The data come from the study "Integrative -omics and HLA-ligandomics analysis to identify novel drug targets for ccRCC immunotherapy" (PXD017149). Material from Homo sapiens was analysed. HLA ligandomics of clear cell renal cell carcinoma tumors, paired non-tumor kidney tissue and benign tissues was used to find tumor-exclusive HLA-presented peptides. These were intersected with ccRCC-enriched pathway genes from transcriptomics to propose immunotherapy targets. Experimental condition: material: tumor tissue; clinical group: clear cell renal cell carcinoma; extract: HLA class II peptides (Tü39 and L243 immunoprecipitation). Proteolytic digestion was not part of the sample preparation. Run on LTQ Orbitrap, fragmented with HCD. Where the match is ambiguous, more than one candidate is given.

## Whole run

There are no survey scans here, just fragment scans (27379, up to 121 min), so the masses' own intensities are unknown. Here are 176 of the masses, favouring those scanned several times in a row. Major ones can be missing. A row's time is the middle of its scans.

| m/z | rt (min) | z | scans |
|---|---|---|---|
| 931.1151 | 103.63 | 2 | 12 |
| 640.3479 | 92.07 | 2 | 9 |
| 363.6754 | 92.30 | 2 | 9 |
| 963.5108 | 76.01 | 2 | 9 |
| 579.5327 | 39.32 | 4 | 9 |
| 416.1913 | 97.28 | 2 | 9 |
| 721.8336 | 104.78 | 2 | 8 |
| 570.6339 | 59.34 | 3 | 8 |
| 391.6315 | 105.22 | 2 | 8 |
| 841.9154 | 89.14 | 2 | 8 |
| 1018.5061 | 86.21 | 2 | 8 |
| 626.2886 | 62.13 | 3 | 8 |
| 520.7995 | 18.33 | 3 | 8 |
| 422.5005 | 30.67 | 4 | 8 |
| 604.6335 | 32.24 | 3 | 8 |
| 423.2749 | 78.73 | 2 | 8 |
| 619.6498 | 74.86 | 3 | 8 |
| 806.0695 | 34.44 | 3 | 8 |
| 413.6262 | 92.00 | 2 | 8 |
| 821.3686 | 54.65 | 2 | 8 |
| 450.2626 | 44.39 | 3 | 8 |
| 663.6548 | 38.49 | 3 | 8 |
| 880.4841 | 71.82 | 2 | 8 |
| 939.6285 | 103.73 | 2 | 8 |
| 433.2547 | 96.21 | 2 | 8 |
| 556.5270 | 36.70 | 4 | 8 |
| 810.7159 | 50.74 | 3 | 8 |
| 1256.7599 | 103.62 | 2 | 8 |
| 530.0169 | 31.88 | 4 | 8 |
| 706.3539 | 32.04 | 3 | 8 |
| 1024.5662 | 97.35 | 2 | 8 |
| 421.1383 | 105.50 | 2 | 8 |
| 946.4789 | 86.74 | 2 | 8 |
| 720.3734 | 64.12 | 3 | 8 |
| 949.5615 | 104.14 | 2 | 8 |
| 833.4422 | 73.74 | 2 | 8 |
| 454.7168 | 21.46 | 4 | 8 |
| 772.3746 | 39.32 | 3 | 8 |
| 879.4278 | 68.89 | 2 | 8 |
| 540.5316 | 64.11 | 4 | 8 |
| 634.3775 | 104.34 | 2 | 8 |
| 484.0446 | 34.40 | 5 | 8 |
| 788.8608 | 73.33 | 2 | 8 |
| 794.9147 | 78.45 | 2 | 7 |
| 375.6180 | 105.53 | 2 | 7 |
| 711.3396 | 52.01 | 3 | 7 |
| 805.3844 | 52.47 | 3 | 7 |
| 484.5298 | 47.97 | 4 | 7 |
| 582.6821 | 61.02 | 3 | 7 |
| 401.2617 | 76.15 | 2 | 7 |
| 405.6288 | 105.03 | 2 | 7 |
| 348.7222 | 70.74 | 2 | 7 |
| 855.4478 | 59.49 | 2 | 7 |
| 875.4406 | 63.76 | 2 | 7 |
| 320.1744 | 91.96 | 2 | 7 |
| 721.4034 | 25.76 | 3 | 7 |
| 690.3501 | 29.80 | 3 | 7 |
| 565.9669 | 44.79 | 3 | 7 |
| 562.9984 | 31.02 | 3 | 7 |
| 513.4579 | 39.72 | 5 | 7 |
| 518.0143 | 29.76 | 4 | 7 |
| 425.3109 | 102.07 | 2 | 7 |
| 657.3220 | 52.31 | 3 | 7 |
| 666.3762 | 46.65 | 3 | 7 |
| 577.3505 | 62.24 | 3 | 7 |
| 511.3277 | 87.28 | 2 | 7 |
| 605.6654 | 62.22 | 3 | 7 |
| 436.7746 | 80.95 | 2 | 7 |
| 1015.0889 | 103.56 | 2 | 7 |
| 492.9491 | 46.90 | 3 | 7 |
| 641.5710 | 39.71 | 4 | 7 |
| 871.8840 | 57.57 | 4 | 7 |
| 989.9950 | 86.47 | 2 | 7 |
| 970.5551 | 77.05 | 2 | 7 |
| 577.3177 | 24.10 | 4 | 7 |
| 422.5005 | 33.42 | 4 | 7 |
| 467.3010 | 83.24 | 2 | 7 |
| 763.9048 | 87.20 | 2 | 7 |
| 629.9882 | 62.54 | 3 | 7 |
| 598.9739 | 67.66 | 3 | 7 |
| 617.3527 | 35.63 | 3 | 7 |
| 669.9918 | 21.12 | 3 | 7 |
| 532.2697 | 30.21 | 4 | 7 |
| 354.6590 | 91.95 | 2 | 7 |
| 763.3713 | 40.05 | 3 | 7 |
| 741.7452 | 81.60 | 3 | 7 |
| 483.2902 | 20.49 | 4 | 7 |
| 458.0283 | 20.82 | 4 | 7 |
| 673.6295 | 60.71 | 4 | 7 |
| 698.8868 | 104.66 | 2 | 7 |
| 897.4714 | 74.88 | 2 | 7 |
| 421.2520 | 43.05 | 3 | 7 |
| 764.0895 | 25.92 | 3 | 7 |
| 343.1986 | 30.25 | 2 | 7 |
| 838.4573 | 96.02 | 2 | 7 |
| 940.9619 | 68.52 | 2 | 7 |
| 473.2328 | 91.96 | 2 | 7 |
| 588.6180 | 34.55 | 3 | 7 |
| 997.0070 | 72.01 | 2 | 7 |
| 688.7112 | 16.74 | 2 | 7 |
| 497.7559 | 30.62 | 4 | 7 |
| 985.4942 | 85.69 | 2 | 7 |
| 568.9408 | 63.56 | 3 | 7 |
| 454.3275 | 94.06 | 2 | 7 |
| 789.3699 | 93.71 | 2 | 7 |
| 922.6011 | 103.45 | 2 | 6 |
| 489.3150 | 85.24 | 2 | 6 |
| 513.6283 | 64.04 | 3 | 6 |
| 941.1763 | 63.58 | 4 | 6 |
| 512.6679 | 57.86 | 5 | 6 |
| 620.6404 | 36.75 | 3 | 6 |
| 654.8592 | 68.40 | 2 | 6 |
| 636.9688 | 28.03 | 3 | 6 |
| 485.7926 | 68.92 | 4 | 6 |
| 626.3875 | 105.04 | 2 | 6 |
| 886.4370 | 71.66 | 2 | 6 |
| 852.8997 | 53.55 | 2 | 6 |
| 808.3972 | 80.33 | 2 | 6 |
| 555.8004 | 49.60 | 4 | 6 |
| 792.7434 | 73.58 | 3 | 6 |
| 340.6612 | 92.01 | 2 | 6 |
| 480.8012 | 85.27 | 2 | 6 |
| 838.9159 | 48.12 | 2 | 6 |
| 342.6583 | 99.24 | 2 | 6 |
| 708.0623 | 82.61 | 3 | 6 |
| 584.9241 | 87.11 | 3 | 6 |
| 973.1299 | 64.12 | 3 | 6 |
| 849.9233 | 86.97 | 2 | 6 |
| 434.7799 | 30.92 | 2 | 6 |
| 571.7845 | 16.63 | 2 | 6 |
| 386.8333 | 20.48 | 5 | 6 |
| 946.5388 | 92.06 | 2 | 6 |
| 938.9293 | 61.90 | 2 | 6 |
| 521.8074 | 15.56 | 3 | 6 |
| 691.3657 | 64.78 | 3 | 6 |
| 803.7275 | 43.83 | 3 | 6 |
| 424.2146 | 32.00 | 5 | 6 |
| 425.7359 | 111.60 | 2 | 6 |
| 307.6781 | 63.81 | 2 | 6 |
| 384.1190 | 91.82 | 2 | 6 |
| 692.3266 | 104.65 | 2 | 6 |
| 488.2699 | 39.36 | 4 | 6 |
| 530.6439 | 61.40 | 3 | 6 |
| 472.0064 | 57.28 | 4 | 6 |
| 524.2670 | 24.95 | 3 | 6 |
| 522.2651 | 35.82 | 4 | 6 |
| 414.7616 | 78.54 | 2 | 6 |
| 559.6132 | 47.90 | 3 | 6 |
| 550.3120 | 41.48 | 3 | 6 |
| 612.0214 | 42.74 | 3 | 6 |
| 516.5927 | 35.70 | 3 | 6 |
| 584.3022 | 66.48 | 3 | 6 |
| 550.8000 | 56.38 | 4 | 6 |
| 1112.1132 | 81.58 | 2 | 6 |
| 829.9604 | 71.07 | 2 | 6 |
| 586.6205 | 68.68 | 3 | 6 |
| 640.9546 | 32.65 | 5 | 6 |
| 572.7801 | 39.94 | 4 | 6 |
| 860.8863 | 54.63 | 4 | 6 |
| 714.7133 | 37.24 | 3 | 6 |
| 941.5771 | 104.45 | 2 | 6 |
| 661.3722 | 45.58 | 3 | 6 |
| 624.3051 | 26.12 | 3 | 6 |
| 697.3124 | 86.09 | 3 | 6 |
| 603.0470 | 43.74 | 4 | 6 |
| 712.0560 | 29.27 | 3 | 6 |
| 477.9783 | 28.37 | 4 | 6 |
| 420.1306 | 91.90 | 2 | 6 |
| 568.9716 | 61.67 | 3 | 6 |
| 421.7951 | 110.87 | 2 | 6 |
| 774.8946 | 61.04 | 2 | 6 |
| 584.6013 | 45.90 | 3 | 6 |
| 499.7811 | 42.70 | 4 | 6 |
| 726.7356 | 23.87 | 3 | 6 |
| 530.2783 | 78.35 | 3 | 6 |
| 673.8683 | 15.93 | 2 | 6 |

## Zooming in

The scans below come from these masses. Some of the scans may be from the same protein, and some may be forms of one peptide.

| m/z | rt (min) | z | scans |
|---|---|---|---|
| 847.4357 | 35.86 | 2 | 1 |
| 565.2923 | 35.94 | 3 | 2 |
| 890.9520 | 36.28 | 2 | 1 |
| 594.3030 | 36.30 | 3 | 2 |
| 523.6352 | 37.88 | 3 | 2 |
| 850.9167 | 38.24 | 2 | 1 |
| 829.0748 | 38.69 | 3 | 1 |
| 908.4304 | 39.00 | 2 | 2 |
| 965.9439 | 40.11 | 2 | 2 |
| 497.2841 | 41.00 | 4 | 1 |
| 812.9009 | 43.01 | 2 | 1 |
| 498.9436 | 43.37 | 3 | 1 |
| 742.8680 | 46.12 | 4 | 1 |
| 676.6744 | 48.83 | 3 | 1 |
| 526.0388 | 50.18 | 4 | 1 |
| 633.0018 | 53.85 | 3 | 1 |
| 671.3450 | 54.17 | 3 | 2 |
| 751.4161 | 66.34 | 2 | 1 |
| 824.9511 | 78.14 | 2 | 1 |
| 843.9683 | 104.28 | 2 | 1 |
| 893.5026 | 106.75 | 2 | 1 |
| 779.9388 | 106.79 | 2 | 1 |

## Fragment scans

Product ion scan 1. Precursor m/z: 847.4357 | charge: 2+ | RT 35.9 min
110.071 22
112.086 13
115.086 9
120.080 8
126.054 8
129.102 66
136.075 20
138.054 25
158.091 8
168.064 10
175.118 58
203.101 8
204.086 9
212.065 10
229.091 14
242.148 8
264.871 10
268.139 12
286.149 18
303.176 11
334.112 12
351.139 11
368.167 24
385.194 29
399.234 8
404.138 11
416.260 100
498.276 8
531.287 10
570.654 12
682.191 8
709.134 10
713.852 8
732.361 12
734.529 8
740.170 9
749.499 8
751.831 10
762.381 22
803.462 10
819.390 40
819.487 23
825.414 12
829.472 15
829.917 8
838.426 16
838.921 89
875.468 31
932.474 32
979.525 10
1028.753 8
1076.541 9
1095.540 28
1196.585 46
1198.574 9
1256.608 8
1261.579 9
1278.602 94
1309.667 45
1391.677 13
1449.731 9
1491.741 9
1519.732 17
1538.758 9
Annotation:
| m/z | ion |
|---|---|
| 416.26 | y(3) |
| 1278.60 | b(11) |
| 838.92 | parent-NH3²⁺ |
| 175.12 | y(1) |
| 1196.59 | y(10) |
| 1309.67 | y(11) |
| 819.39 | y(7) |
| 932.47 | y(8) |
| 875.47 | b(7) |
| 385.19 | b(3) |
| 1095.54 | y(9) |
| 368.17 | b(3)-NH3 |
| 762.38 | b(6) |
| 136.08 | immonium Y |
| 286.15 | y(2)-NH3 |
| 1519.73 | b(13) |
| 838.43 | parent-H2O²⁺ |
| 229.09 | b(2) |
| 1391.68 | b(12) |
| 112.09 | immonium R-NH3 |
| 732.36 | y(6) |
| 404.14 | int(SNSD) |
| 303.18 | y(2) |
| 212.07 | b(2)-NH3 |
| 531.29 | y(4) |
| 1076.54 | b(9) |
| 1261.58 | b(11)-NH3 |
| 1491.74 | a(13) |
| 498.28 | b(4) |
| 242.15 | int(LQ) |
| 399.23 | y(3)-NH3 |
| 158.09 | y(1)-NH3 |
Assignment: NNRITYISNSDLQR
Estimated confidence: firm
Protein: Toll-like receptor 2 (TLR2, O60603)

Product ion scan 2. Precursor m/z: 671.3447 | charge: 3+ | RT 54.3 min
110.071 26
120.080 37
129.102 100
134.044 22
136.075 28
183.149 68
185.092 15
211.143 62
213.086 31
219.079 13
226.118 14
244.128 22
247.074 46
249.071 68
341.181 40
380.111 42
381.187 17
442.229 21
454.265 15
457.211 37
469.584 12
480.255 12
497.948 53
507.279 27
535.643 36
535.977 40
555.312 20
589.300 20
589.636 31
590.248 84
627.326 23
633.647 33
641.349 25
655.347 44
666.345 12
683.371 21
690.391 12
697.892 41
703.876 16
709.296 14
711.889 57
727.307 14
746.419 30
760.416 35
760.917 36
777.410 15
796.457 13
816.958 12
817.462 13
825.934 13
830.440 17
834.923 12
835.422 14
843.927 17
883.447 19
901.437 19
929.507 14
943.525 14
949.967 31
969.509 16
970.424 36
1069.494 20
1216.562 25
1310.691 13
Annotation:
| m/z | ion |
|---|---|
| 590.25 | y(5) |
| 249.07 | y(2) |
| 183.15 | a(2) |
| 211.14 | b(2) |
| 711.89 | b(12)²⁺ |
| 247.07 | int(MD) |
| 380.11 | y(3) |
| 341.18 | int(PDK) |
| 120.08 | immonium F |
| 457.21 | int(PLMD) |
| 760.92 | b(13)²⁺+i |
| 970.42 | y(8) |
| 760.42 | b(13)²⁺ |
| 633.65 | y(16)³⁺ |
| 213.09 | int(PD) |
| 949.97 | y(16)²⁺ |
| 110.07 | immonium H |
| 1216.56 | y(10) |
| 134.04 | y(1) |
| 244.13 | int(DK) |
| 683.37 | int(PDKTLQ) |
| 442.23 | int(PDKT) |
| 555.31 | b(5) |
| 1069.49 | y(9) |
| 901.44 | y(15)²⁺ |
| 843.93 | y(14)²⁺ |
| 381.19 | int(KDH) |
| 454.27 | b(4) |
| 185.09 | int(PD-CO) |
| 835.42 | y(14)-NH3²⁺ |
| 727.31 | y(6) |
| 943.53 | b(8) |
| 709.30 | y(6)-H2O |
| 817.46 | b(14)²⁺+i |
| 796.46 | b(7) |
| 219.08 | int(MD-CO) |
| 834.92 | y(14)-H2O²⁺ |
| 816.96 | b(14)²⁺ |
| 480.26 | int(VKDH) |
Assignment: LPDKTLQFVKDHPLMDD
Estimated confidence: firm
Protein: Semaphorin-4D (SEMA4D, Q92854)

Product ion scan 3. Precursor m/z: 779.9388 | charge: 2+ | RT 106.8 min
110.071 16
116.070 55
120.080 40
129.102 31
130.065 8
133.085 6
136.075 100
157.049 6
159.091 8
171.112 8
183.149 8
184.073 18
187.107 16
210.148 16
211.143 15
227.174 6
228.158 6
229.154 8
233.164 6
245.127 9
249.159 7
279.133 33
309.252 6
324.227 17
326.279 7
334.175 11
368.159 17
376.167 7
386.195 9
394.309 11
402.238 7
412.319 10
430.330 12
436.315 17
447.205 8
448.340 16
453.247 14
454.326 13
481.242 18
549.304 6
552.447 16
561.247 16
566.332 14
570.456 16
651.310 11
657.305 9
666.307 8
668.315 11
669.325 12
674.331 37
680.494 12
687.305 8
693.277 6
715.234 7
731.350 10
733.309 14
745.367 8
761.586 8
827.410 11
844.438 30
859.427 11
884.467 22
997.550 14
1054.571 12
Annotation:
| m/z | ion |
|---|---|
| 136.08 | immonium Y |
| 116.07 | y(1) |
| 120.08 | immonium F |
| 674.33 | int(PFMANI) |
| 279.13 | y(2) |
| 844.44 | b(8) |
| 324.23 | int(IPL) |
| 561.25 | int(PFMAN) |
| 1054.57 | b(10) |
| 827.41 | b(8)-NH3 |
| 731.35 | b(7) |
| 447.21 | int(APFM) |
| 171.11 | b(2) |
| 376.17 | int(PFM) |
Assignment: VAPFMANIPLLLYP
Estimated confidence: good
Protein: Prosaposin (PSAP, P07602)

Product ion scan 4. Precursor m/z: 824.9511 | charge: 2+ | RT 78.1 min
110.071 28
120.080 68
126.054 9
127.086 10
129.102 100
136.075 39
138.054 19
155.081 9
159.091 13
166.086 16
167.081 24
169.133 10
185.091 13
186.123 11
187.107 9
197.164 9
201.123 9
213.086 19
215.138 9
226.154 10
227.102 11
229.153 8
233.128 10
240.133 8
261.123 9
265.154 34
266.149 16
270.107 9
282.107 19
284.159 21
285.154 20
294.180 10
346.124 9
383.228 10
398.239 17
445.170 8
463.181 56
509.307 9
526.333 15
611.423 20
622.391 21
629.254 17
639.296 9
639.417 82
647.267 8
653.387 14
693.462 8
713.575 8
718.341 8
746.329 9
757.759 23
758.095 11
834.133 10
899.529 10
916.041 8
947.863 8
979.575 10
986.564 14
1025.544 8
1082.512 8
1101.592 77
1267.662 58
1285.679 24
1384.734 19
Annotation:
| m/z | ion |
|---|---|
| 639.42 | b(6) |
| 1101.59 | b(10) |
| 120.08 | immonium F |
| 1267.66 | b(12)-H2O |
| 463.18 | int(PYSD) |
| 136.08 | immonium Y |
| 265.15 | y(2) |
| 1285.68 | b(12) |
| 284.16 | int(PSV) |
| 622.39 | b(6)-NH3 |
| 611.42 | a(6) |
| 285.15 | int(LGN) |
| 1384.73 | b(13) |
| 398.24 | int(LGNL) |
| 266.15 | int(PSV-H2O) |
| 166.09 | y(1) |
| 526.33 | b(5) |
| 986.56 | b(9) |
| 899.53 | b(8) |
| 383.23 | int(PSVV) |
| 509.31 | b(5)-NH3 |
| 647.27 | int(PYSDPS) |
Assignment: KLGNLLPYSDPSVVF
Estimated confidence: firm
Protein: Phospholipid-transporting ATPase ABCA1 (ABCA1, O95477)

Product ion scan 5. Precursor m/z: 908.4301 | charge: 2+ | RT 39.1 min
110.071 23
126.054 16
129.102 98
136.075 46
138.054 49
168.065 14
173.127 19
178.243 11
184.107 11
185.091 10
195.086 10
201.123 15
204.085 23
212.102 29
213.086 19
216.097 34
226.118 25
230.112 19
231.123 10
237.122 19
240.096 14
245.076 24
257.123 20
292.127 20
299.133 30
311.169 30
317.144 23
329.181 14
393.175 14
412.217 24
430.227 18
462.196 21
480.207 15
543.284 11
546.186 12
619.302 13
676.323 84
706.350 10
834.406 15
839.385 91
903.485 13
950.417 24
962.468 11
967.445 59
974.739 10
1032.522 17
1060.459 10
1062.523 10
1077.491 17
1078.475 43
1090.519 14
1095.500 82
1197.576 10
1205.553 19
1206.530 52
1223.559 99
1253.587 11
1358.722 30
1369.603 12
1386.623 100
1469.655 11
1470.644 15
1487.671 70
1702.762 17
Annotation:
| m/z | ion |
|---|---|
| 1386.62 | y(11) |
| 1223.56 | y(10) |
| 839.39 | y(7) |
| 676.32 | y(6) |
| 1095.50 | y(9) |
| 1487.67 | y(12) |
| 967.45 | y(8) |
| 1206.53 | y(10)-NH3 |
| 136.08 | immonium Y |
| 1078.48 | y(9)-NH3 |
| 216.10 | int(SQ) |
| 299.13 | int(SQT-H2O) |
| 311.17 | b(3)-H2O |
| 212.10 | int(QT-H2O) |
| 412.22 | b(4)-H2O |
| 245.08 | y(2)-H2O |
| 950.42 | y(8)-NH3 |
| 317.14 | int(SQT) |
| 292.13 | int(YQ) |
| 257.12 | int(QQ) |
| 173.13 | a(2) |
| 1205.55 | y(10)-H2O |
| 230.11 | int(QT) |
| 430.23 | b(4) |
| 1702.76 | y(14) |
| 1077.49 | y(9)-H2O |
| 480.21 | int(SQTY) |
| 201.12 | b(2) |
| 1470.64 | y(12)-NH3 |
| 393.18 | int(QTY) |
| 329.18 | b(3) |
| 619.30 | y(5) |
| 1369.60 | y(11)-NH3 |
| 1469.66 | y(12)-H2O |
Assignment: ISQTYQQQYGRSLED
Estimated confidence: firm
Protein: Annexin A4 (ANXA4, P09525)

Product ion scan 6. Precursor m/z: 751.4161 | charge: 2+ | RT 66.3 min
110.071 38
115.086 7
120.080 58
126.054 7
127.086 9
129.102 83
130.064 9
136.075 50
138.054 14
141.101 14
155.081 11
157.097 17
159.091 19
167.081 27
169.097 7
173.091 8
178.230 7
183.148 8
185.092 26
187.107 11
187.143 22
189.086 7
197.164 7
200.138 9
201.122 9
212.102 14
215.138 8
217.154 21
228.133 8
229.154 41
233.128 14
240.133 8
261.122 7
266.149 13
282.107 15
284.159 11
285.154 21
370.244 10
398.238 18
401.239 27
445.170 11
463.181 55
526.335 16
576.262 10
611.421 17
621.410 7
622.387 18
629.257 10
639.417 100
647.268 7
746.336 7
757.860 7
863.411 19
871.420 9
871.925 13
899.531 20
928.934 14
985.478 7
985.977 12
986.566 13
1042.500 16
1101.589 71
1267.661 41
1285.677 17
Relative to scan 4, the neutral mass is about 147.07 Da lighter. Recurring here: scan 4's b(5), b(6), b(8), b(9), b(10) and b(12).
Annotation:
| m/z | ion |
|---|---|
| 639.42 | b(6) |
| 1101.59 | b(10) |
| 463.18 | int(PYSD) |
| 136.08 | immonium Y |
| 1267.66 | b(12)-H2O |
| 401.24 | y(4) |
| 285.15 | int(LGN) |
| 217.15 | y(2) |
| 899.53 | b(8) |
| 863.41 | y(8) |
| 398.24 | int(LGNL) |
| 622.39 | b(6)-NH3 |
| 1285.68 | b(12) |
| 611.42 | a(6) |
| 526.34 | b(5) |
| 266.15 | int(PSV-H2O) |
| 986.57 | b(9) |
| 284.16 | int(PSV) |
| 647.27 | int(PYSDPS) |
| 621.41 | b(6)-H2O |
Assignment: KLGNLLPYSDPSVV
Estimated confidence: good
Protein: Phospholipid-transporting ATPase ABCA1 (ABCA1, O95477)

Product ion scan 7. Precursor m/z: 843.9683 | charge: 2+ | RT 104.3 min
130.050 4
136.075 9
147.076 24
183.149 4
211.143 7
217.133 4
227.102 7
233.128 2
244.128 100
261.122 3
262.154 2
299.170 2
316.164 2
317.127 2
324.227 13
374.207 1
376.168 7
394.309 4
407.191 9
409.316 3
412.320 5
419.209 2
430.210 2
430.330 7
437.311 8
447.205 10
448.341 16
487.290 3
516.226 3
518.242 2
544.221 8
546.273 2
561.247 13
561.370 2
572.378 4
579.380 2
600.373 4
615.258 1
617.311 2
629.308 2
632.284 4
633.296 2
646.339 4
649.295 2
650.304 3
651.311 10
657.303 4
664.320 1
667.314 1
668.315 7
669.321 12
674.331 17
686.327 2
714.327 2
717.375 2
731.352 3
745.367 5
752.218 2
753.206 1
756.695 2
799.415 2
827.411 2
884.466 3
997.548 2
Relative to scan 3, the neutral mass is about 128.06 Da heavier. The peaks in common include that scan's b(7). Moved by the same mass: scan 3's y(1) to 244.13 (y(2) here), y(2) to 407.19 (y(3) here).
Annotation:
| m/z | ion |
|---|---|
| 244.13 | y(2) |
| 147.08 | y(1) |
| 674.33 | int(PFMANI) |
| 561.25 | int(PFMAN) |
| 324.23 | int(IPL) |
| 447.21 | int(APFM) |
| 407.19 | y(3) |
| 136.08 | immonium Y |
| 437.31 | int(IPLL) |
| 211.14 | int(IP) |
| 376.17 | int(PFM) |
| 227.10 | y(2)-NH3 |
| 130.05 | y(1)-NH3 |
| 600.37 | int(PLLLY) |
| 183.15 | int(IP-CO) |
| 731.35 | b(7) |
| 261.12 | int(YP) |
| 487.29 | int(LLYP) |
| 316.16 | int(APF) |
| 430.21 | int(MANI) |
| 617.31 | b(6) |
| 827.41 | b(8)-NH3 |
| 714.33 | b(7)-NH3 |
| 317.13 | int(MAN) |
| 233.13 | int(YP-CO) |
| 299.17 | int(ANI) |
| 546.27 | b(5) |
| 374.21 | int(LYP) |
Assignment: VAPFMANIPLLLYPQ
Estimated confidence: good
Protein: Prosaposin (PSAP, P07602)

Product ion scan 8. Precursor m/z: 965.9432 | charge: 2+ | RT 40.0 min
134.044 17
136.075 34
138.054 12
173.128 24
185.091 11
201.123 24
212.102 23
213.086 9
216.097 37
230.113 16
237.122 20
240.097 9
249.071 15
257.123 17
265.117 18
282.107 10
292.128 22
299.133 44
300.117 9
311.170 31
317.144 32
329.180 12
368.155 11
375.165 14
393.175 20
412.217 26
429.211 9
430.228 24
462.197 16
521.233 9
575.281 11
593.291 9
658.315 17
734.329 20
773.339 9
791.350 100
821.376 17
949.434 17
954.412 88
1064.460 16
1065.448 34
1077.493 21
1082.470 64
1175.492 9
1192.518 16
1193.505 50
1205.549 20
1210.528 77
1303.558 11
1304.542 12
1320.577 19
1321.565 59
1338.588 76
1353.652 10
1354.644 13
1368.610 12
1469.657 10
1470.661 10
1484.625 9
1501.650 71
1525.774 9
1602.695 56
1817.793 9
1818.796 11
Relative to scan 5, this peptide measures about 115.03 Da heavier. Recurring here: scan 5's b(2), b(3) and b(4). Shifted by that mass: scan 5's y(5) to 734.33 (y(6) here), y(6) to 791.35 (y(7) here), y(7) to 954.41 (y(8) here), y(8) to 1082.47 (y(9) here), y(9) to 1210.53 (y(10) here).
Annotation:
| m/z | ion |
|---|---|
| 791.35 | y(7) |
| 954.41 | y(8) |
| 1210.53 | y(10) |
| 1338.59 | y(11) |
| 1501.65 | y(12) |
| 1082.47 | y(9) |
| 1321.57 | y(11)-NH3 |
| 1602.70 | y(13) |
| 1193.51 | y(10)-NH3 |
| 299.13 | int(SQT-H2O) |
| 216.10 | int(SQ) |
| 136.08 | immonium Y |
| 1065.45 | y(9)-NH3 |
| 317.14 | int(SQT) |
| 311.17 | b(3)-H2O |
| 412.22 | b(4)-H2O |
| 430.23 | b(4) |
| 201.12 | b(2) |
| 173.13 | a(2) |
| 212.10 | int(QT-H2O) |
| 292.13 | int(YQ) |
| 734.33 | y(6) |
| 393.18 | int(QTY) |
| 237.12 | int(TY-CO) |
| 1320.58 | y(11)-H2O |
| 265.12 | int(TY) |
| 257.12 | int(QQ) |
| 134.04 | y(1) |
| 230.11 | int(QT) |
| 1064.46 | y(9)-H2O |
| 1192.52 | y(10)-H2O |
| 249.07 | y(2) |
| 375.17 | int(QTY-H2O) |
| 1354.64 | b(11)+i |
| 329.18 | b(3) |
| 1818.80 | y(15)+i |
| 575.28 | b(5)-H2O |
| 1353.65 | b(11) |
| 521.23 | int(QTYQ) |
| 1484.63 | y(12)-NH3 |
| 773.34 | y(7)-H2O |
| 1817.79 | y(15) |
| 593.29 | b(5) |
Assignment: ISQTYQQQYGRSLEDD
Estimated confidence: firm
Protein: Annexin A4 (ANXA4, P09525)

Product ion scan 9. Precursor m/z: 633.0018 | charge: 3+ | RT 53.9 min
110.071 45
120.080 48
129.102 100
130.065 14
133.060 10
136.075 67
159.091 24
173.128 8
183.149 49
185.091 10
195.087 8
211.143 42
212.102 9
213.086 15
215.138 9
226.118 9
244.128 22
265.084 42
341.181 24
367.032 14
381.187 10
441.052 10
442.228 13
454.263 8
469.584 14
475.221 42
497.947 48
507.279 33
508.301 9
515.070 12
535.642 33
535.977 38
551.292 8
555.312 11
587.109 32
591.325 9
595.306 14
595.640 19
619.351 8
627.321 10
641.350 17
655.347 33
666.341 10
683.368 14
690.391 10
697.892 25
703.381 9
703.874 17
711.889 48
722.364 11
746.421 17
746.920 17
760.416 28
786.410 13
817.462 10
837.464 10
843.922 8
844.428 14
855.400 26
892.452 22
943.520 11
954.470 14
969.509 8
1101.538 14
Against scan 2, the neutral mass is about 115.03 Da lighter. Shared peaks include scan 2's b(2), b(4), b(5), b(8), b(12)²⁺ and b(13)²⁺. Shifted by that mass: scan 2's y(3) to 265.08 (y(2) here), y(5) to 475.22 (y(4) here), y(8) to 855.40 (y(7) here), y(9) to 954.47 (y(8) here), y(10) to 1101.54 (y(9) here).
Annotation:
| m/z | ion |
|---|---|
| 183.15 | a(2) |
| 711.89 | b(12)²⁺ |
| 120.08 | immonium F |
| 110.07 | immonium H |
| 265.08 | y(2) |
| 211.14 | b(2) |
| 475.22 | y(4) |
| 760.42 | b(13)²⁺ |
| 855.40 | y(7) |
| 341.18 | int(PDK) |
| 892.45 | y(15)²⁺ |
| 595.64 | y(15)³⁺+i |
| 844.43 | y(14)²⁺+i |
| 1101.54 | y(9) |
| 595.31 | y(15)³⁺ |
| 683.37 | int(PDKTLQ) |
| 954.47 | y(8) |
| 442.23 | int(PDKT) |
| 786.41 | y(13)²⁺ |
| 722.36 | y(12)²⁺ |
| 943.52 | b(8) |
| 555.31 | b(5) |
| 627.32 | parent-NH3³⁺ |
| 381.19 | int(KDH) |
| 703.38 | b(12)-NH3²⁺ |
| 843.92 | y(14)²⁺ |
| 454.26 | b(4) |
Assignment: LPDKTLQFVKDHPLMD
Estimated confidence: firm
Protein: Semaphorin-4D (SEMA4D, Q92854)

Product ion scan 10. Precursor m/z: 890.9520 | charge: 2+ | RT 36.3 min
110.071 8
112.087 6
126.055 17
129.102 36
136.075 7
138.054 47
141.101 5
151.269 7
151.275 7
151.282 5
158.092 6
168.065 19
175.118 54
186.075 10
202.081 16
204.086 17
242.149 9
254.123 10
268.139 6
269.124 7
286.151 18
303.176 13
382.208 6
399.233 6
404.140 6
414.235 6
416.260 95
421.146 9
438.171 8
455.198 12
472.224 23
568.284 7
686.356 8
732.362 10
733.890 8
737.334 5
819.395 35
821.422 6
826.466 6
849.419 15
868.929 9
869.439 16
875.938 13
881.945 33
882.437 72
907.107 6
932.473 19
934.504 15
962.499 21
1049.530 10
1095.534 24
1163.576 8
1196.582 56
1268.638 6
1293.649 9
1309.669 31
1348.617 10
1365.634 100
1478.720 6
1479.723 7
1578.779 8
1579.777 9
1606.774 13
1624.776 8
Relative to scan 1, the neutral mass is about 87.03 Da heavier. The peaks in common include that scan's y(2), y(3), y(6), y(7), y(8), y(9), y(10) and y(11). Shifted by that mass: that scan's b(3) to 472.22 (b(4) here), b(6) to 849.42 (b(7) here), b(7) to 962.50 (b(8) here), b(9) to 1163.58 (b(10) here), b(11) to 1365.63 (b(12) here).
Annotation:
| m/z | ion |
|---|---|
| 1365.63 | b(12) |
| 416.26 | y(3) |
| 882.44 | parent-NH3²⁺ |
| 1196.58 | y(10) |
| 175.12 | y(1) |
| 819.40 | y(7) |
| 881.95 | parent-H2O²⁺ |
| 1309.67 | y(11) |
| 1095.53 | y(9) |
| 472.22 | b(4) |
| 962.50 | b(8) |
| 932.47 | y(8) |
| 286.15 | y(2)-NH3 |
| 202.08 | b(2) |
| 849.42 | b(7) |
| 934.50 | a(8) |
| 1606.77 | b(14) |
| 303.18 | y(2) |
| 455.20 | b(4)-NH3 |
| 732.36 | y(6) |
| 1348.62 | b(12)-NH3 |
| 1049.53 | b(9) |
| 1579.78 | a(14)+i |
| 242.15 | int(LQ) |
| 686.36 | b(6) |
| 1163.58 | b(10) |
| 1578.78 | a(14) |
| 136.08 | immonium Y |
| 1479.72 | b(13)+i |
| 568.28 | b(5)-NH3 |
| 821.42 | a(7) |
| 112.09 | immonium R-NH3 |
| 404.14 | int(SNSD) |
| 1478.72 | b(13) |
| 399.23 | y(3)-NH3 |
| 158.09 | y(1)-NH3 |
Assignment: SNNRITYISNSDLQR
Estimated confidence: firm
Protein: Toll-like receptor 2 (TLR2, O60603)

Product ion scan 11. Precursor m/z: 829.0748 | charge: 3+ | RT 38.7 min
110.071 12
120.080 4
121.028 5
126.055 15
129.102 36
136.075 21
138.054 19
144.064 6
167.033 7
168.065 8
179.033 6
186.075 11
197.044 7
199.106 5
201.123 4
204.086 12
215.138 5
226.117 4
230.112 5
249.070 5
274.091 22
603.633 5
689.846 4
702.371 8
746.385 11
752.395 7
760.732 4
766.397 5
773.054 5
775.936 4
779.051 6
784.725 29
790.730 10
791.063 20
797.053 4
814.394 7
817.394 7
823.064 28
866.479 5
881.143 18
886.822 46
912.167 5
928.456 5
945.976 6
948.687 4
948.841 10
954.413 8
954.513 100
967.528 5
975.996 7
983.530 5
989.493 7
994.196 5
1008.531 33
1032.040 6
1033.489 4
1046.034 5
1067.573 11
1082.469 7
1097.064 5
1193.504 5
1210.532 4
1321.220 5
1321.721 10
Relative to scan 8, the neutral mass is about 554.33 Da heavier. The peaks in common include that scan's y(2), y(8), y(9) and y(10).
Annotation:
| m/z | ion |
|---|---|
| 823.06 | parent-H2O³⁺ |
| 136.08 | immonium Y |
| 702.37 | b(11)²⁺ |
| 954.41 | y(8) |
| 989.49 | b(16)-NH3²⁺ |
| 1082.47 | y(9) |
| 945.98 | b(15)-NH3²⁺ |
| 866.48 | b(7)-NH3 |
| 249.07 | y(2) |
| 1046.03 | b(17)-NH3²⁺ |
| 215.14 | a(2) |
| 1193.50 | y(10)-NH3 |
| 967.53 | b(8)-NH3 |
| 766.40 | b(12)²⁺ |
| 1210.53 | y(10) |
Assignment: EIRRISQTYQQQYGRSLEDD
Estimated confidence: good
Protein: Annexin A4 (ANXA4, P09525)

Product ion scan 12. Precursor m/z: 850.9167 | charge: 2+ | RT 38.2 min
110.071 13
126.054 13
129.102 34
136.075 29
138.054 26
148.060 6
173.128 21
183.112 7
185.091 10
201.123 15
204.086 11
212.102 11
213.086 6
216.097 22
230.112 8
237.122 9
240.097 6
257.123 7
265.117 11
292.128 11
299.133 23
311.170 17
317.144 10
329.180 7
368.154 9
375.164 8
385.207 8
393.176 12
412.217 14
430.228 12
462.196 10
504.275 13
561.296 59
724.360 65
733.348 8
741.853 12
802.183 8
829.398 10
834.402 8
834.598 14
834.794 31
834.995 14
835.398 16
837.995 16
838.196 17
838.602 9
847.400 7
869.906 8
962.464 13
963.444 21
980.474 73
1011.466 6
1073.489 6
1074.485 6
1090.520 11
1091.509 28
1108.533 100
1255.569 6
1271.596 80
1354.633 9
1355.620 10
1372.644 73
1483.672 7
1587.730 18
Against scan 5, the neutral mass is about 115.03 Da lighter. The peaks in common include scan 5's b(2), b(3) and b(4). Moved by the same mass: scan 5's y(5) to 504.28 (y(4) here), y(6) to 561.30 (y(5) here), y(7) to 724.36 (y(6) here), y(9) to 980.47 (y(8) here), y(10) to 1108.53 (y(9) here).
Annotation:
| m/z | ion |
|---|---|
| 1108.53 | y(9) |
| 1271.60 | y(10) |
| 1372.64 | y(11) |
| 980.47 | y(8) |
| 724.36 | y(6) |
| 561.30 | y(5) |
| 136.08 | immonium Y |
| 1091.51 | y(9)-NH3 |
| 299.13 | int(SQT-H2O) |
| 216.10 | int(SQ) |
| 963.44 | y(8)-NH3 |
| 173.13 | a(2) |
| 1587.73 | y(13) |
| 311.17 | b(3)-H2O |
| 835.40 | y(7)-NH3 |
| 201.12 | b(2) |
| 412.22 | b(4)-H2O |
| 962.46 | y(8)-H2O |
| 504.28 | y(4) |
| 393.18 | int(QTY) |
| 741.85 | y(12)-H2O²⁺ |
| 430.23 | b(4) |
| 292.13 | int(YQ) |
| 1090.52 | y(9)-H2O |
| 212.10 | int(QT-H2O) |
| 265.12 | int(TY) |
| 1355.62 | y(11)-NH3 |
| 317.14 | int(SQT) |
| 237.12 | int(TY-CO) |
| 1354.63 | y(11)-H2O |
| 375.16 | int(QTY-H2O) |
| 834.40 | y(7)-H2O |
| 230.11 | int(QT) |
| 183.11 | b(2)-H2O |
| 1483.67 | y(12)-NH3 |
| 257.12 | int(QQ) |
| 329.18 | b(3) |
| 148.06 | y(1) |
Assignment: ISQTYQQQYGRSLE
Estimated confidence: firm
Protein: Annexin A4 (ANXA4, P09525)

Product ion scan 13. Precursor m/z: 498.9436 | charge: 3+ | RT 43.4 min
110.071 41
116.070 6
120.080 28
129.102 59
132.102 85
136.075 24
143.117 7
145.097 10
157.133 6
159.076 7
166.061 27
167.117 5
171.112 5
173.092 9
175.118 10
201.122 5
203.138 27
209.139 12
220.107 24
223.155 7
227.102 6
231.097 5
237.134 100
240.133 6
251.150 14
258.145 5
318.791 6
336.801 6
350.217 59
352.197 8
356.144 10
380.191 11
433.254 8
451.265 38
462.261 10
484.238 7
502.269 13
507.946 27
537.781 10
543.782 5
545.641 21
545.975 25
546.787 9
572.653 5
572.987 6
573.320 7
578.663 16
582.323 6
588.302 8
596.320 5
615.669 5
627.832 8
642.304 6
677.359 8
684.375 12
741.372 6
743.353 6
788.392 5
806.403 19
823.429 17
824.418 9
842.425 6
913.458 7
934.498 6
Annotation:
| m/z | ion |
|---|---|
| 237.13 | b(2) |
| 132.10 | y(1) |
| 350.22 | b(3) |
| 110.07 | immonium H |
| 451.27 | b(4) |
| 203.14 | y(2) |
| 806.40 | b(7) |
| 251.15 | int(HL) |
| 209.14 | a(2) |
| 537.78 | b(10)-H2O²⁺ |
| 145.10 | int(TA-CO) |
| 356.14 | int(PEE) |
| 173.09 | int(TA) |
| 546.79 | b(10)²⁺ |
| 433.25 | b(4)-H2O |
| 677.36 | b(6) |
| 352.20 | int(HLT) |
| 223.16 | int(HL-CO) |
| 484.24 | int(PEEK) |
| 159.08 | int(SA) |
| 143.12 | int(AV-CO) |
| 240.13 | int(EK-H2O) |
| 934.50 | b(8) |
| 642.30 | int(PEEKSA) |
| 227.10 | int(PE) |
| 788.39 | b(7)-H2O |
| 258.15 | int(EK) |
| 171.11 | int(AV) |
| 201.12 | int(VT) |
| 596.32 | b(11)²⁺ |
Assignment: VHLTPEEKSAVTAL
Estimated confidence: firm
Protein: Hemoglobin subunit beta (HBB, P68871) (or a close relative)

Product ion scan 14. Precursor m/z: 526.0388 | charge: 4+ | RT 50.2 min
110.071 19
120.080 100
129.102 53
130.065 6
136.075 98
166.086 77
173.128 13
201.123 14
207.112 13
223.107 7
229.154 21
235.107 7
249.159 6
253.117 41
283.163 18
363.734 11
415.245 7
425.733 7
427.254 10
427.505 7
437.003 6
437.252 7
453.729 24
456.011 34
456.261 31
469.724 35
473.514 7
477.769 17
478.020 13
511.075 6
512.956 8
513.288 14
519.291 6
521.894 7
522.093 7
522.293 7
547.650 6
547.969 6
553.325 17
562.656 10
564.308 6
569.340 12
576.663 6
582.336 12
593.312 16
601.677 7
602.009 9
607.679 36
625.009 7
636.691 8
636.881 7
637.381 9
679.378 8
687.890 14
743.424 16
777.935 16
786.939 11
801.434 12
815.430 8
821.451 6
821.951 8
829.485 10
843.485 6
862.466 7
Annotation:
| m/z | ion |
|---|---|
| 120.08 | immonium F |
| 136.08 | immonium Y |
| 166.09 | y(1) |
| 253.12 | y(2) |
| 456.26 | b(4) |
| 110.07 | immonium H |
| 743.42 | b(12)²⁺ |
| 777.94 | b(13)-H2O²⁺ |
| 593.31 | b(5) |
| 201.12 | a(2) |
| 569.34 | b(9)²⁺ |
| 786.94 | b(13)²⁺ |
| 562.66 | b(14)³⁺ |
| 679.38 | b(11)²⁺ |
| 235.11 | y(2)-H2O |
| 425.73 | b(7)-H2O²⁺ |
| 625.01 | y(15)³⁺ |
| 843.49 | b(14)²⁺ |
Assignment: DIRAHFKRLYGKSLYSF
Estimated confidence: firm
Protein: Annexin A4 (ANXA4, P09525)

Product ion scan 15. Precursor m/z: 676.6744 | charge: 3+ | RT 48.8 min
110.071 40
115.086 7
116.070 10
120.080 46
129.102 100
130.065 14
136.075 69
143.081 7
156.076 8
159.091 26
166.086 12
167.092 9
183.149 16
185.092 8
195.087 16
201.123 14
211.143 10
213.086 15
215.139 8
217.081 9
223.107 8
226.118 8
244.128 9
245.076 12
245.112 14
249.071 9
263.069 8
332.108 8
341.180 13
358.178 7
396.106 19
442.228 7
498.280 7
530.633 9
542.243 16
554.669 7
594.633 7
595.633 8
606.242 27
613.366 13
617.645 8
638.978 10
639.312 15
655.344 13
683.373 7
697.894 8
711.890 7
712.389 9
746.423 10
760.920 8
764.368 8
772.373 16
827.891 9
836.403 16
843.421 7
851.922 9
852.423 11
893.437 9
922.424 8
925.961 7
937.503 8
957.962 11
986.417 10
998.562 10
Relative to scan 2, this peptide measures about 15.99 Da heavier. Shared peaks include that scan's b(2), b(12)²⁺ and y(2). Moved by the same mass, divided by the ion's charge: scan 2's y(3) to 396.11, y(5) to 606.24, y(8) to 986.42, y(14)²⁺ to 851.92, y(16)²⁺ to 957.96.
Annotation:
| m/z | ion |
|---|---|
| 120.08 | immonium F |
| 110.07 | immonium H |
| 606.24 | y(5) |
| 396.11 | y(3) |
| 183.15 | a(2) |
| 542.24 | y(5)-CH4SO |
| 639.31 | y(16)³⁺+i |
| 655.34 | parent-CH4SO³⁺ |
| 341.18 | int(PDK) |
| 957.96 | y(16)²⁺ |
| 852.42 | y(14)²⁺+i |
| 638.98 | y(16)³⁺ |
| 986.42 | y(8) |
| 211.14 | b(2) |
| 851.92 | y(14)²⁺ |
| 249.07 | y(2) |
| 712.39 | b(12)²⁺+i |
| 332.11 | y(3)-CH4SO |
| 922.42 | y(8)-CH4SO |
| 711.89 | b(12)²⁺ |
| 683.37 | int(PDKTLQ) |
| 925.96 | y(16)-CH4SO²⁺ |
| 442.23 | int(PDKT) |
| 358.18 | int(PLM(+15.99)) |
Assignment: LPDKTLQFVKDHPLM(+15.99)DD
Estimated confidence: good
Protein: Semaphorin-4D (SEMA4D, Q92854)

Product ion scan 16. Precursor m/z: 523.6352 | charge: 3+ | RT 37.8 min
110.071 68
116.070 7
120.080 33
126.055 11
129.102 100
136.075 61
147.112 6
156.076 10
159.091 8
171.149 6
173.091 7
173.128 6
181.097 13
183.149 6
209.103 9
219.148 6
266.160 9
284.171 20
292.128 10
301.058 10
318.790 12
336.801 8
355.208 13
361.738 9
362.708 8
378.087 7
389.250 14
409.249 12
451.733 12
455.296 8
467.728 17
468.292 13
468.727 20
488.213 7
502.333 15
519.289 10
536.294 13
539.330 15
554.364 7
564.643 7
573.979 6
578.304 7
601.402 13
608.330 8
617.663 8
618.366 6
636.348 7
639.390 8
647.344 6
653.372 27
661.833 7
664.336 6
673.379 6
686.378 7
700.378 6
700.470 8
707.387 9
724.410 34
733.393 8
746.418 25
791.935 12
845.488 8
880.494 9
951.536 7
Annotation:
| m/z | ion |
|---|---|
| 129.10 | y(1)-H2O |
| 110.07 | immonium H |
| 136.08 | immonium Y |
| 724.41 | y(7) |
| 653.37 | y(6) |
| 746.42 | b(7) |
| 284.17 | y(2) |
| 539.33 | y(5) |
| 468.29 | y(4) |
| 355.21 | y(3) |
| 292.13 | b(2) |
| 519.29 | b(4) |
| 266.16 | y(2)-H2O |
| 707.39 | y(7)-NH3 |
| 209.10 | int(AH) |
| 880.49 | y(9) |
| 639.39 | y(13)²⁺ |
| 455.30 | int(QKVV) |
| 845.49 | b(8) |
| 362.71 | y(7)²⁺ |
| 636.35 | y(6)-NH3 |
| 951.54 | y(10) |
| 147.11 | y(1) |
Assignment: YQKVVAGVANALAHK
Estimated confidence: firm
Protein: Hemoglobin subunit beta (HBB, P68871) (or a close relative)

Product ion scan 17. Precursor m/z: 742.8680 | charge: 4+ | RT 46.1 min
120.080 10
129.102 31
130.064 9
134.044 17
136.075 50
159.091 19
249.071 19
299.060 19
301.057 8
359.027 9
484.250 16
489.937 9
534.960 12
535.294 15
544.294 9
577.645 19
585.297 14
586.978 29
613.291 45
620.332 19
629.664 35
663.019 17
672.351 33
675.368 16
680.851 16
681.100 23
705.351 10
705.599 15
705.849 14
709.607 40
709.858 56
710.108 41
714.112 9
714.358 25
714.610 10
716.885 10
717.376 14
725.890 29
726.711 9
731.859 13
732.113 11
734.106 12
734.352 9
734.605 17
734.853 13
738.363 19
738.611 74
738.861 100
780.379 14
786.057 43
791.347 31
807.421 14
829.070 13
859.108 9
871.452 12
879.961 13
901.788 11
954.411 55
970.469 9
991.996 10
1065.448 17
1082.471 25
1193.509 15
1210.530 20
Against scan 11, the neutral mass is about 483.24 Da heavier. The peaks in common include that scan's y(2), y(8), y(9) and y(10).
Annotation:
| m/z | ion |
|---|---|
| 738.86 | parent-NH3⁴⁺+i |
| 738.61 | parent-NH3⁴⁺ |
| 954.41 | y(8) |
| 136.08 | immonium Y |
| 613.29 | b(5) |
| 786.06 | y(19)³⁺ |
| 629.66 | b(15)³⁺ |
| 672.35 | b(16)³⁺ |
| 791.35 | y(7) |
| 586.98 | b(14)³⁺ |
| 725.89 | b(12)-NH3²⁺ |
| 1082.47 | y(9) |
| 1210.53 | y(10) |
| 738.36 | parent-H2O⁴⁺ |
| 249.07 | y(2) |
| 1065.45 | y(9)-NH3 |
| 134.04 | y(1) |
| 675.37 | b(11)-NH3²⁺ |
| 484.25 | b(4) |
| 1193.51 | y(10)-NH3 |
| 807.42 | b(13)-NH3²⁺ |
| 585.30 | a(5) |
| 879.96 | b(14)²⁺ |
| 829.07 | y(20)³⁺ |
| 871.45 | b(14)-NH3²⁺ |
| 544.29 | b(13)³⁺ |
| 489.94 | b(12)³⁺ |
| 726.71 | b(17)³⁺ |
Assignment: RTPEEIRRISQTYQQQYGRSLEDD
Estimated confidence: good
Protein: Annexin A4 (ANXA4, P09525)

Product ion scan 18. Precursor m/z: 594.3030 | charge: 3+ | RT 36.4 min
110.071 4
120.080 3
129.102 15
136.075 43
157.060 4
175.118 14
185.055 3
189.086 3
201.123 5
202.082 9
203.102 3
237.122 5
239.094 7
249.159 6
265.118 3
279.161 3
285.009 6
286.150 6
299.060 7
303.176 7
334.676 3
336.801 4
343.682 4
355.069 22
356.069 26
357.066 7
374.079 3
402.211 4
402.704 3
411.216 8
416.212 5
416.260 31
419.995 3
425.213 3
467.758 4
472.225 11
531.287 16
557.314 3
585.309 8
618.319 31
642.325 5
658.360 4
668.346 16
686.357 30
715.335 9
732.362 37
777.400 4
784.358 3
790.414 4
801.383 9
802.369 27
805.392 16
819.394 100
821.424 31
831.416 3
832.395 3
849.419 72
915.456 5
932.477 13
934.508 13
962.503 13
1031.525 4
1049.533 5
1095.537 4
Same neutral mass as scan 10, in a different charge state and at about the same time. Shared peaks include scan 10's b(9), y(1), y(2), y(3), y(6), y(7), y(8) and y(9).
Annotation:
| m/z | ion |
|---|---|
| 819.39 | y(7) |
| 849.42 | b(7) |
| 136.08 | immonium Y |
| 732.36 | y(6) |
| 416.26 | y(3) |
| 821.42 | a(7) |
| 618.32 | y(5) |
| 686.36 | b(6) |
| 802.37 | y(7)-NH3 |
| 668.35 | b(6)-H2O |
| 531.29 | y(4) |
| 175.12 | y(1) |
| 934.51 | a(8) |
| 962.50 | b(8) |
| 932.48 | y(8) |
| 472.23 | b(4) |
| 202.08 | b(2) |
| 801.38 | y(7)-H2O |
| 715.34 | y(6)-NH3 |
| 585.31 | b(5) |
| 303.18 | y(2) |
| 286.15 | y(2)-NH3 |
| 237.12 | int(TY-CO) |
| 915.46 | y(8)-NH3 |
| 1049.53 | b(9) |
| 416.21 | b(7)-H2O²⁺ |
| 201.12 | int(IS) |
| 658.36 | a(6) |
| 343.68 | b(6)²⁺ |
| 1095.54 | y(9) |
| 1031.53 | b(9)-H2O |
| 790.41 | y(13)²⁺ |
| 557.31 | a(5) |
| 334.68 | b(6)-H2O²⁺ |
| 832.40 | b(7)-NH3 |
| 265.12 | int(TY) |
| 185.06 | b(2)-NH3 |
| 425.21 | b(7)²⁺ |
| 831.42 | b(7)-H2O |
Assignment: SNNRITYISNSDLQR
Estimated confidence: firm
Protein: Toll-like receptor 2 (TLR2, O60603)

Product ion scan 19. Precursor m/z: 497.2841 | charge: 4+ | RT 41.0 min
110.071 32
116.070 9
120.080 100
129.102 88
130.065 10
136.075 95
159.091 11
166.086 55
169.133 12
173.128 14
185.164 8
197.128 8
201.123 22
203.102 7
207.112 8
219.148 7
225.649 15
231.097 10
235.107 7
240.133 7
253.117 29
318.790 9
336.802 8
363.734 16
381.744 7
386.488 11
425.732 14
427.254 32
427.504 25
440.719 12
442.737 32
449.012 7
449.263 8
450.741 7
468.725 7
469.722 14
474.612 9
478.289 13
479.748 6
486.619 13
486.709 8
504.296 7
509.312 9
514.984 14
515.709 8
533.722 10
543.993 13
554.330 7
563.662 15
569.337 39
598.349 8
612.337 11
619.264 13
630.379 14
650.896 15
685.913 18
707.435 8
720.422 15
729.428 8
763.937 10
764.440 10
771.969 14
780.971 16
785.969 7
Relative to scan 14, this peptide measures about 115.02 Da lighter. Recurring here: scan 14's y(1) and y(2). Moved by the same mass, divided by the ion's charge: scan 14's b(5) to 478.29 (b(4) here), b(12)²⁺ to 685.91 (b(11)²⁺ here), b(13)²⁺ to 729.43 (b(12)²⁺ here), b(14)²⁺ to 785.97 (b(13)²⁺ here).
Annotation:
| m/z | ion |
|---|---|
| 120.08 | immonium F |
| 136.08 | immonium Y |
| 166.09 | y(1) |
| 110.07 | immonium H |
| 253.12 | y(2) |
| 685.91 | b(11)²⁺ |
| 720.42 | b(12)-H2O²⁺ |
| 486.62 | b(12)³⁺ |
| 478.29 | b(4) |
| 729.43 | b(12)²⁺ |
| 235.11 | y(2)-H2O |
| 785.97 | b(13)²⁺ |
Assignment: IRAHFKRLYGKSLYSF
Estimated confidence: good
Protein: Annexin A4 (ANXA4, P09525)

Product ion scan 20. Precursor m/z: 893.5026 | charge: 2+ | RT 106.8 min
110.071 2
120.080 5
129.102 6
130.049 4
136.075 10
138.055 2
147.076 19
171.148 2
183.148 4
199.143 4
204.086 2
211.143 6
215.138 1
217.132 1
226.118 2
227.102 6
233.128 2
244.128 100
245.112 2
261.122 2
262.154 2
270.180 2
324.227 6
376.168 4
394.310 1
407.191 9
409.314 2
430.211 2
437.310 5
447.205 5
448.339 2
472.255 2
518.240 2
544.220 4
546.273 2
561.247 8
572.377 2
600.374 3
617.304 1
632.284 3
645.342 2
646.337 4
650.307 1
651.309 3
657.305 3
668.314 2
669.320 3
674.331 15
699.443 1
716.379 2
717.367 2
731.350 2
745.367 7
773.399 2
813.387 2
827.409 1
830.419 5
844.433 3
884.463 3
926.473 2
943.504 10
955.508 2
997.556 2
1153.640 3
Compared with scan 7, the neutral mass is about 99.07 Da heavier. Shared peaks include scan 7's y(1), y(2) and y(3). Shifted by that mass: scan 7's b(5) to 645.34 (b(6) here), b(6) to 716.38 (b(7) here), b(7) to 830.42 (b(8) here).
Annotation:
| m/z | ion |
|---|---|
| 244.13 | y(2) |
| 147.08 | y(1) |
| 674.33 | int(PFMANI) |
| 943.50 | b(9) |
| 136.08 | immonium Y |
| 407.19 | y(3) |
| 561.25 | int(PFMAN) |
| 324.23 | int(IPL) |
| 227.10 | y(2)-NH3 |
| 211.14 | int(IP) |
| 447.21 | int(APFM) |
| 830.42 | b(8) |
| 437.31 | int(IPLL) |
| 120.08 | immonium F |
| 130.05 | y(1)-NH3 |
| 376.17 | int(PFM) |
| 199.14 | b(2) |
| 183.15 | int(IP-CO) |
| 600.37 | int(PLLLY) |
| 1153.64 | b(11) |
| 261.12 | int(YP) |
| 171.15 | a(2) |
| 645.34 | b(6) |
| 233.13 | int(YP-CO) |
| 270.18 | b(3) |
| 813.39 | b(8)-NH3 |
| 226.12 | y(2)-H2O |
| 716.38 | b(7) |
| 926.47 | b(9)-NH3 |
| 430.21 | int(MANI) |
Assignment: VVAPFMANIPLLLYPQ
Estimated confidence: firm
Protein: Prosaposin (PSAP, P07602)

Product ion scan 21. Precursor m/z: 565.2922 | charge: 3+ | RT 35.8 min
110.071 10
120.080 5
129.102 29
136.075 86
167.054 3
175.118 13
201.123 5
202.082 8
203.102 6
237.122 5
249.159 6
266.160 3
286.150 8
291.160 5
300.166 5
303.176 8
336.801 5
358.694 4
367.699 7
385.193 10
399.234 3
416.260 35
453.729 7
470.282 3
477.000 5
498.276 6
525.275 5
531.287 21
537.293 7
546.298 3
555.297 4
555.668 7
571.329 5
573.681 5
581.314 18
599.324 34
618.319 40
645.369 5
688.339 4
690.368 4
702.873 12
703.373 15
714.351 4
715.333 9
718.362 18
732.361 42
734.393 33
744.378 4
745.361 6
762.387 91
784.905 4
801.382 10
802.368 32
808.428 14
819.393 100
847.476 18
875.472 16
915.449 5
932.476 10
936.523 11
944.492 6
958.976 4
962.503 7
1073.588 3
The same neutral mass as scan 1, at another charge and at about the same time. Shared peaks include scan 1's b(7), y(1), y(2), y(3), y(4), y(6), y(7) and y(8).
Annotation:
| m/z | ion |
|---|---|
| 819.39 | y(7) |
| 762.39 | b(6) |
| 136.08 | immonium Y |
| 732.36 | y(6) |
| 618.32 | y(5) |
| 416.26 | y(3) |
| 599.32 | b(5) |
| 734.39 | a(6) |
| 802.37 | y(7)-NH3 |
| 531.29 | y(4) |
| 847.48 | a(7) |
| 581.31 | b(5)-H2O |
| 875.47 | b(7) |
| 175.12 | y(1) |
| 801.38 | y(7)-H2O |
| 932.48 | y(8) |
| 385.19 | b(3) |
| 715.33 | y(6)-NH3 |
| 202.08 | int(SN) |
| 303.18 | y(2) |
| 286.15 | y(2)-NH3 |
| 962.50 | b(8) |
| 745.36 | b(6)-NH3 |
| 498.28 | b(4) |
| 944.49 | b(8)-H2O |
| 915.45 | y(8)-NH3 |
| 291.16 | b(5)-H2O²⁺ |
| 571.33 | a(5) |
| 201.12 | int(IS) |
| 300.17 | b(5)²⁺ |
| 744.38 | b(6)-H2O |
| 714.35 | y(6)-H2O |
| 470.28 | a(4) |
| 399.23 | y(3)-NH3 |
Assignment: NNRITYISNSDLQR
Estimated confidence: firm
Protein: Toll-like receptor 2 (TLR2, O60603)
Probable second peptide in the scan: NPKGQYYSMLHKYVNRKE, charge 4, m/z 564.54; its peaks: b(5) 525.28, y(4) 546.30, y(5) 645.37, b(6) 688.34, y(6) 808.43, y(7) 936.52, y(8) 1073.59

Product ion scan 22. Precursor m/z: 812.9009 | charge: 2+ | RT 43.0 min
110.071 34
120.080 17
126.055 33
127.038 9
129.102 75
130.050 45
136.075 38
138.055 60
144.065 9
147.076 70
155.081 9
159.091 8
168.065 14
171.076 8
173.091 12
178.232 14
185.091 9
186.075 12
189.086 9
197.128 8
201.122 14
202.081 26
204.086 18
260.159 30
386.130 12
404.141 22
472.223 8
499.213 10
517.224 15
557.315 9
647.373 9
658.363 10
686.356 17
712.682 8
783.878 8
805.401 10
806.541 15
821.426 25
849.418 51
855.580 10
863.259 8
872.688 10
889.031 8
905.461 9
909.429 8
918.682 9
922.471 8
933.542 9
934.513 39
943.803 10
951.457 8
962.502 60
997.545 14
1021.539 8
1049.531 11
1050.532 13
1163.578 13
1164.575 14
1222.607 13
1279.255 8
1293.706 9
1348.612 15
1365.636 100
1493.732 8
Against scan 18, the neutral mass is about 156.10 Da lighter. Shared peaks include scan 18's b(2), b(4), b(6), b(7), b(8) and b(9). Shifted by that mass: that scan's y(2) to 147.08 (y(1) here), y(3) to 260.16 (y(2) here).
Annotation:
| m/z | ion |
|---|---|
| 1365.64 | b(12) |
| 147.08 | y(1) |
| 962.50 | b(8) |
| 849.42 | b(7) |
| 130.05 | y(1)-NH3 |
| 934.51 | a(8) |
| 136.08 | immonium Y |
| 260.16 | y(2) |
| 202.08 | b(2) |
| 821.43 | a(7) |
| 404.14 | int(SNSD) |
| 686.36 | b(6) |
| 1348.61 | b(12)-NH3 |
| 1164.58 | b(10)+i |
| 1163.58 | b(10) |
| 1050.53 | b(9)+i |
| 1049.53 | b(9) |
| 658.36 | a(6) |
| 1021.54 | a(9) |
| 472.22 | b(4) |
Assignment: SNNRITYISNSDLQ
Estimated confidence: firm
Protein: Toll-like receptor 2 (TLR2, O60603)

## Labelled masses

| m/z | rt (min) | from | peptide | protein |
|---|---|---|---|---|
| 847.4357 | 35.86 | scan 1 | NNRITYISNSDLQR | TLR2 |
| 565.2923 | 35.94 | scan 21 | NNRITYISNSDLQR | TLR2 |
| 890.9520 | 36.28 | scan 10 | SNNRITYISNSDLQR | TLR2 |
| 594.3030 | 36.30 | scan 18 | SNNRITYISNSDLQR | TLR2 |
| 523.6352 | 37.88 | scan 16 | YQKVVAGVANALAHK | HBB (or a close relative) |
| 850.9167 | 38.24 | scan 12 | ISQTYQQQYGRSLE | ANXA4 |
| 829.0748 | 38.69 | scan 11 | EIRRISQTYQQQYGRSLEDD | ANXA4 |
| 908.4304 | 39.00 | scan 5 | ISQTYQQQYGRSLED | ANXA4 |
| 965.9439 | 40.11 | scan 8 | ISQTYQQQYGRSLEDD | ANXA4 |
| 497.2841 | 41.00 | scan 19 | IRAHFKRLYGKSLYSF | ANXA4 |
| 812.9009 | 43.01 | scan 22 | SNNRITYISNSDLQ | TLR2 |
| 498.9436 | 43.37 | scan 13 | VHLTPEEKSAVTAL | HBB (or a close relative) |
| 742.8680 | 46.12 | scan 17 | RTPEEIRRISQTYQQQYGRSLEDD | ANXA4 |
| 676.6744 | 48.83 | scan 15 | LPDKTLQFVKDHPLM(+15.99)DD | SEMA4D |
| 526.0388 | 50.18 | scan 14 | DIRAHFKRLYGKSLYSF | ANXA4 |
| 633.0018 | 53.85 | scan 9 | LPDKTLQFVKDHPLMD | SEMA4D |
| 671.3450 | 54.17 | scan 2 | LPDKTLQFVKDHPLMDD | SEMA4D |
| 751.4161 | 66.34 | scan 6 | KLGNLLPYSDPSVV | ABCA1 |
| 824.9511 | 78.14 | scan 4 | KLGNLLPYSDPSVVF | ABCA1 |
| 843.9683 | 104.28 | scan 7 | VAPFMANIPLLLYPQ | PSAP |
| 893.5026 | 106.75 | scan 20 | VVAPFMANIPLLLYPQ | PSAP |
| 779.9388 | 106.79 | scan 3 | VAPFMANIPLLLYP | PSAP |

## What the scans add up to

- Scans 1, 10, 18, 21 and 22: 3 peptides of Toll-like receptor 2 (TLR2, O60603). These scans cover residues 60-74 of its 784 residues.
- Scans 2, 9 and 15: 2 peptides of Semaphorin-4D (SEMA4D, Q92854). These scans cover residues 386-402 of its 862 residues.
- Scans 3, 7 and 20: 3 peptides of Prosaposin (PSAP, P07602). These scans cover residues 167-182 of its 524 residues.
- Scans 4 and 6: 2 peptides of Phospholipid-transporting ATPase ABCA1 (ABCA1, O95477). These scans cover residues 705-719 of its 2261 residues.
- Scans 5, 8, 11, 12, 14, 17 and 19: 7 peptides of Annexin A4 (ANXA4, P09525). These scans cover residues 116-139 and 282-298 of its 319 residues.
- Scans 13 and 16: 2 peptides of Hemoglobin subunit beta (HBB, P68871). These scans cover residues 2-15 and 131-145 of its 147 residues. 1 of the peptides could also come from a close relative.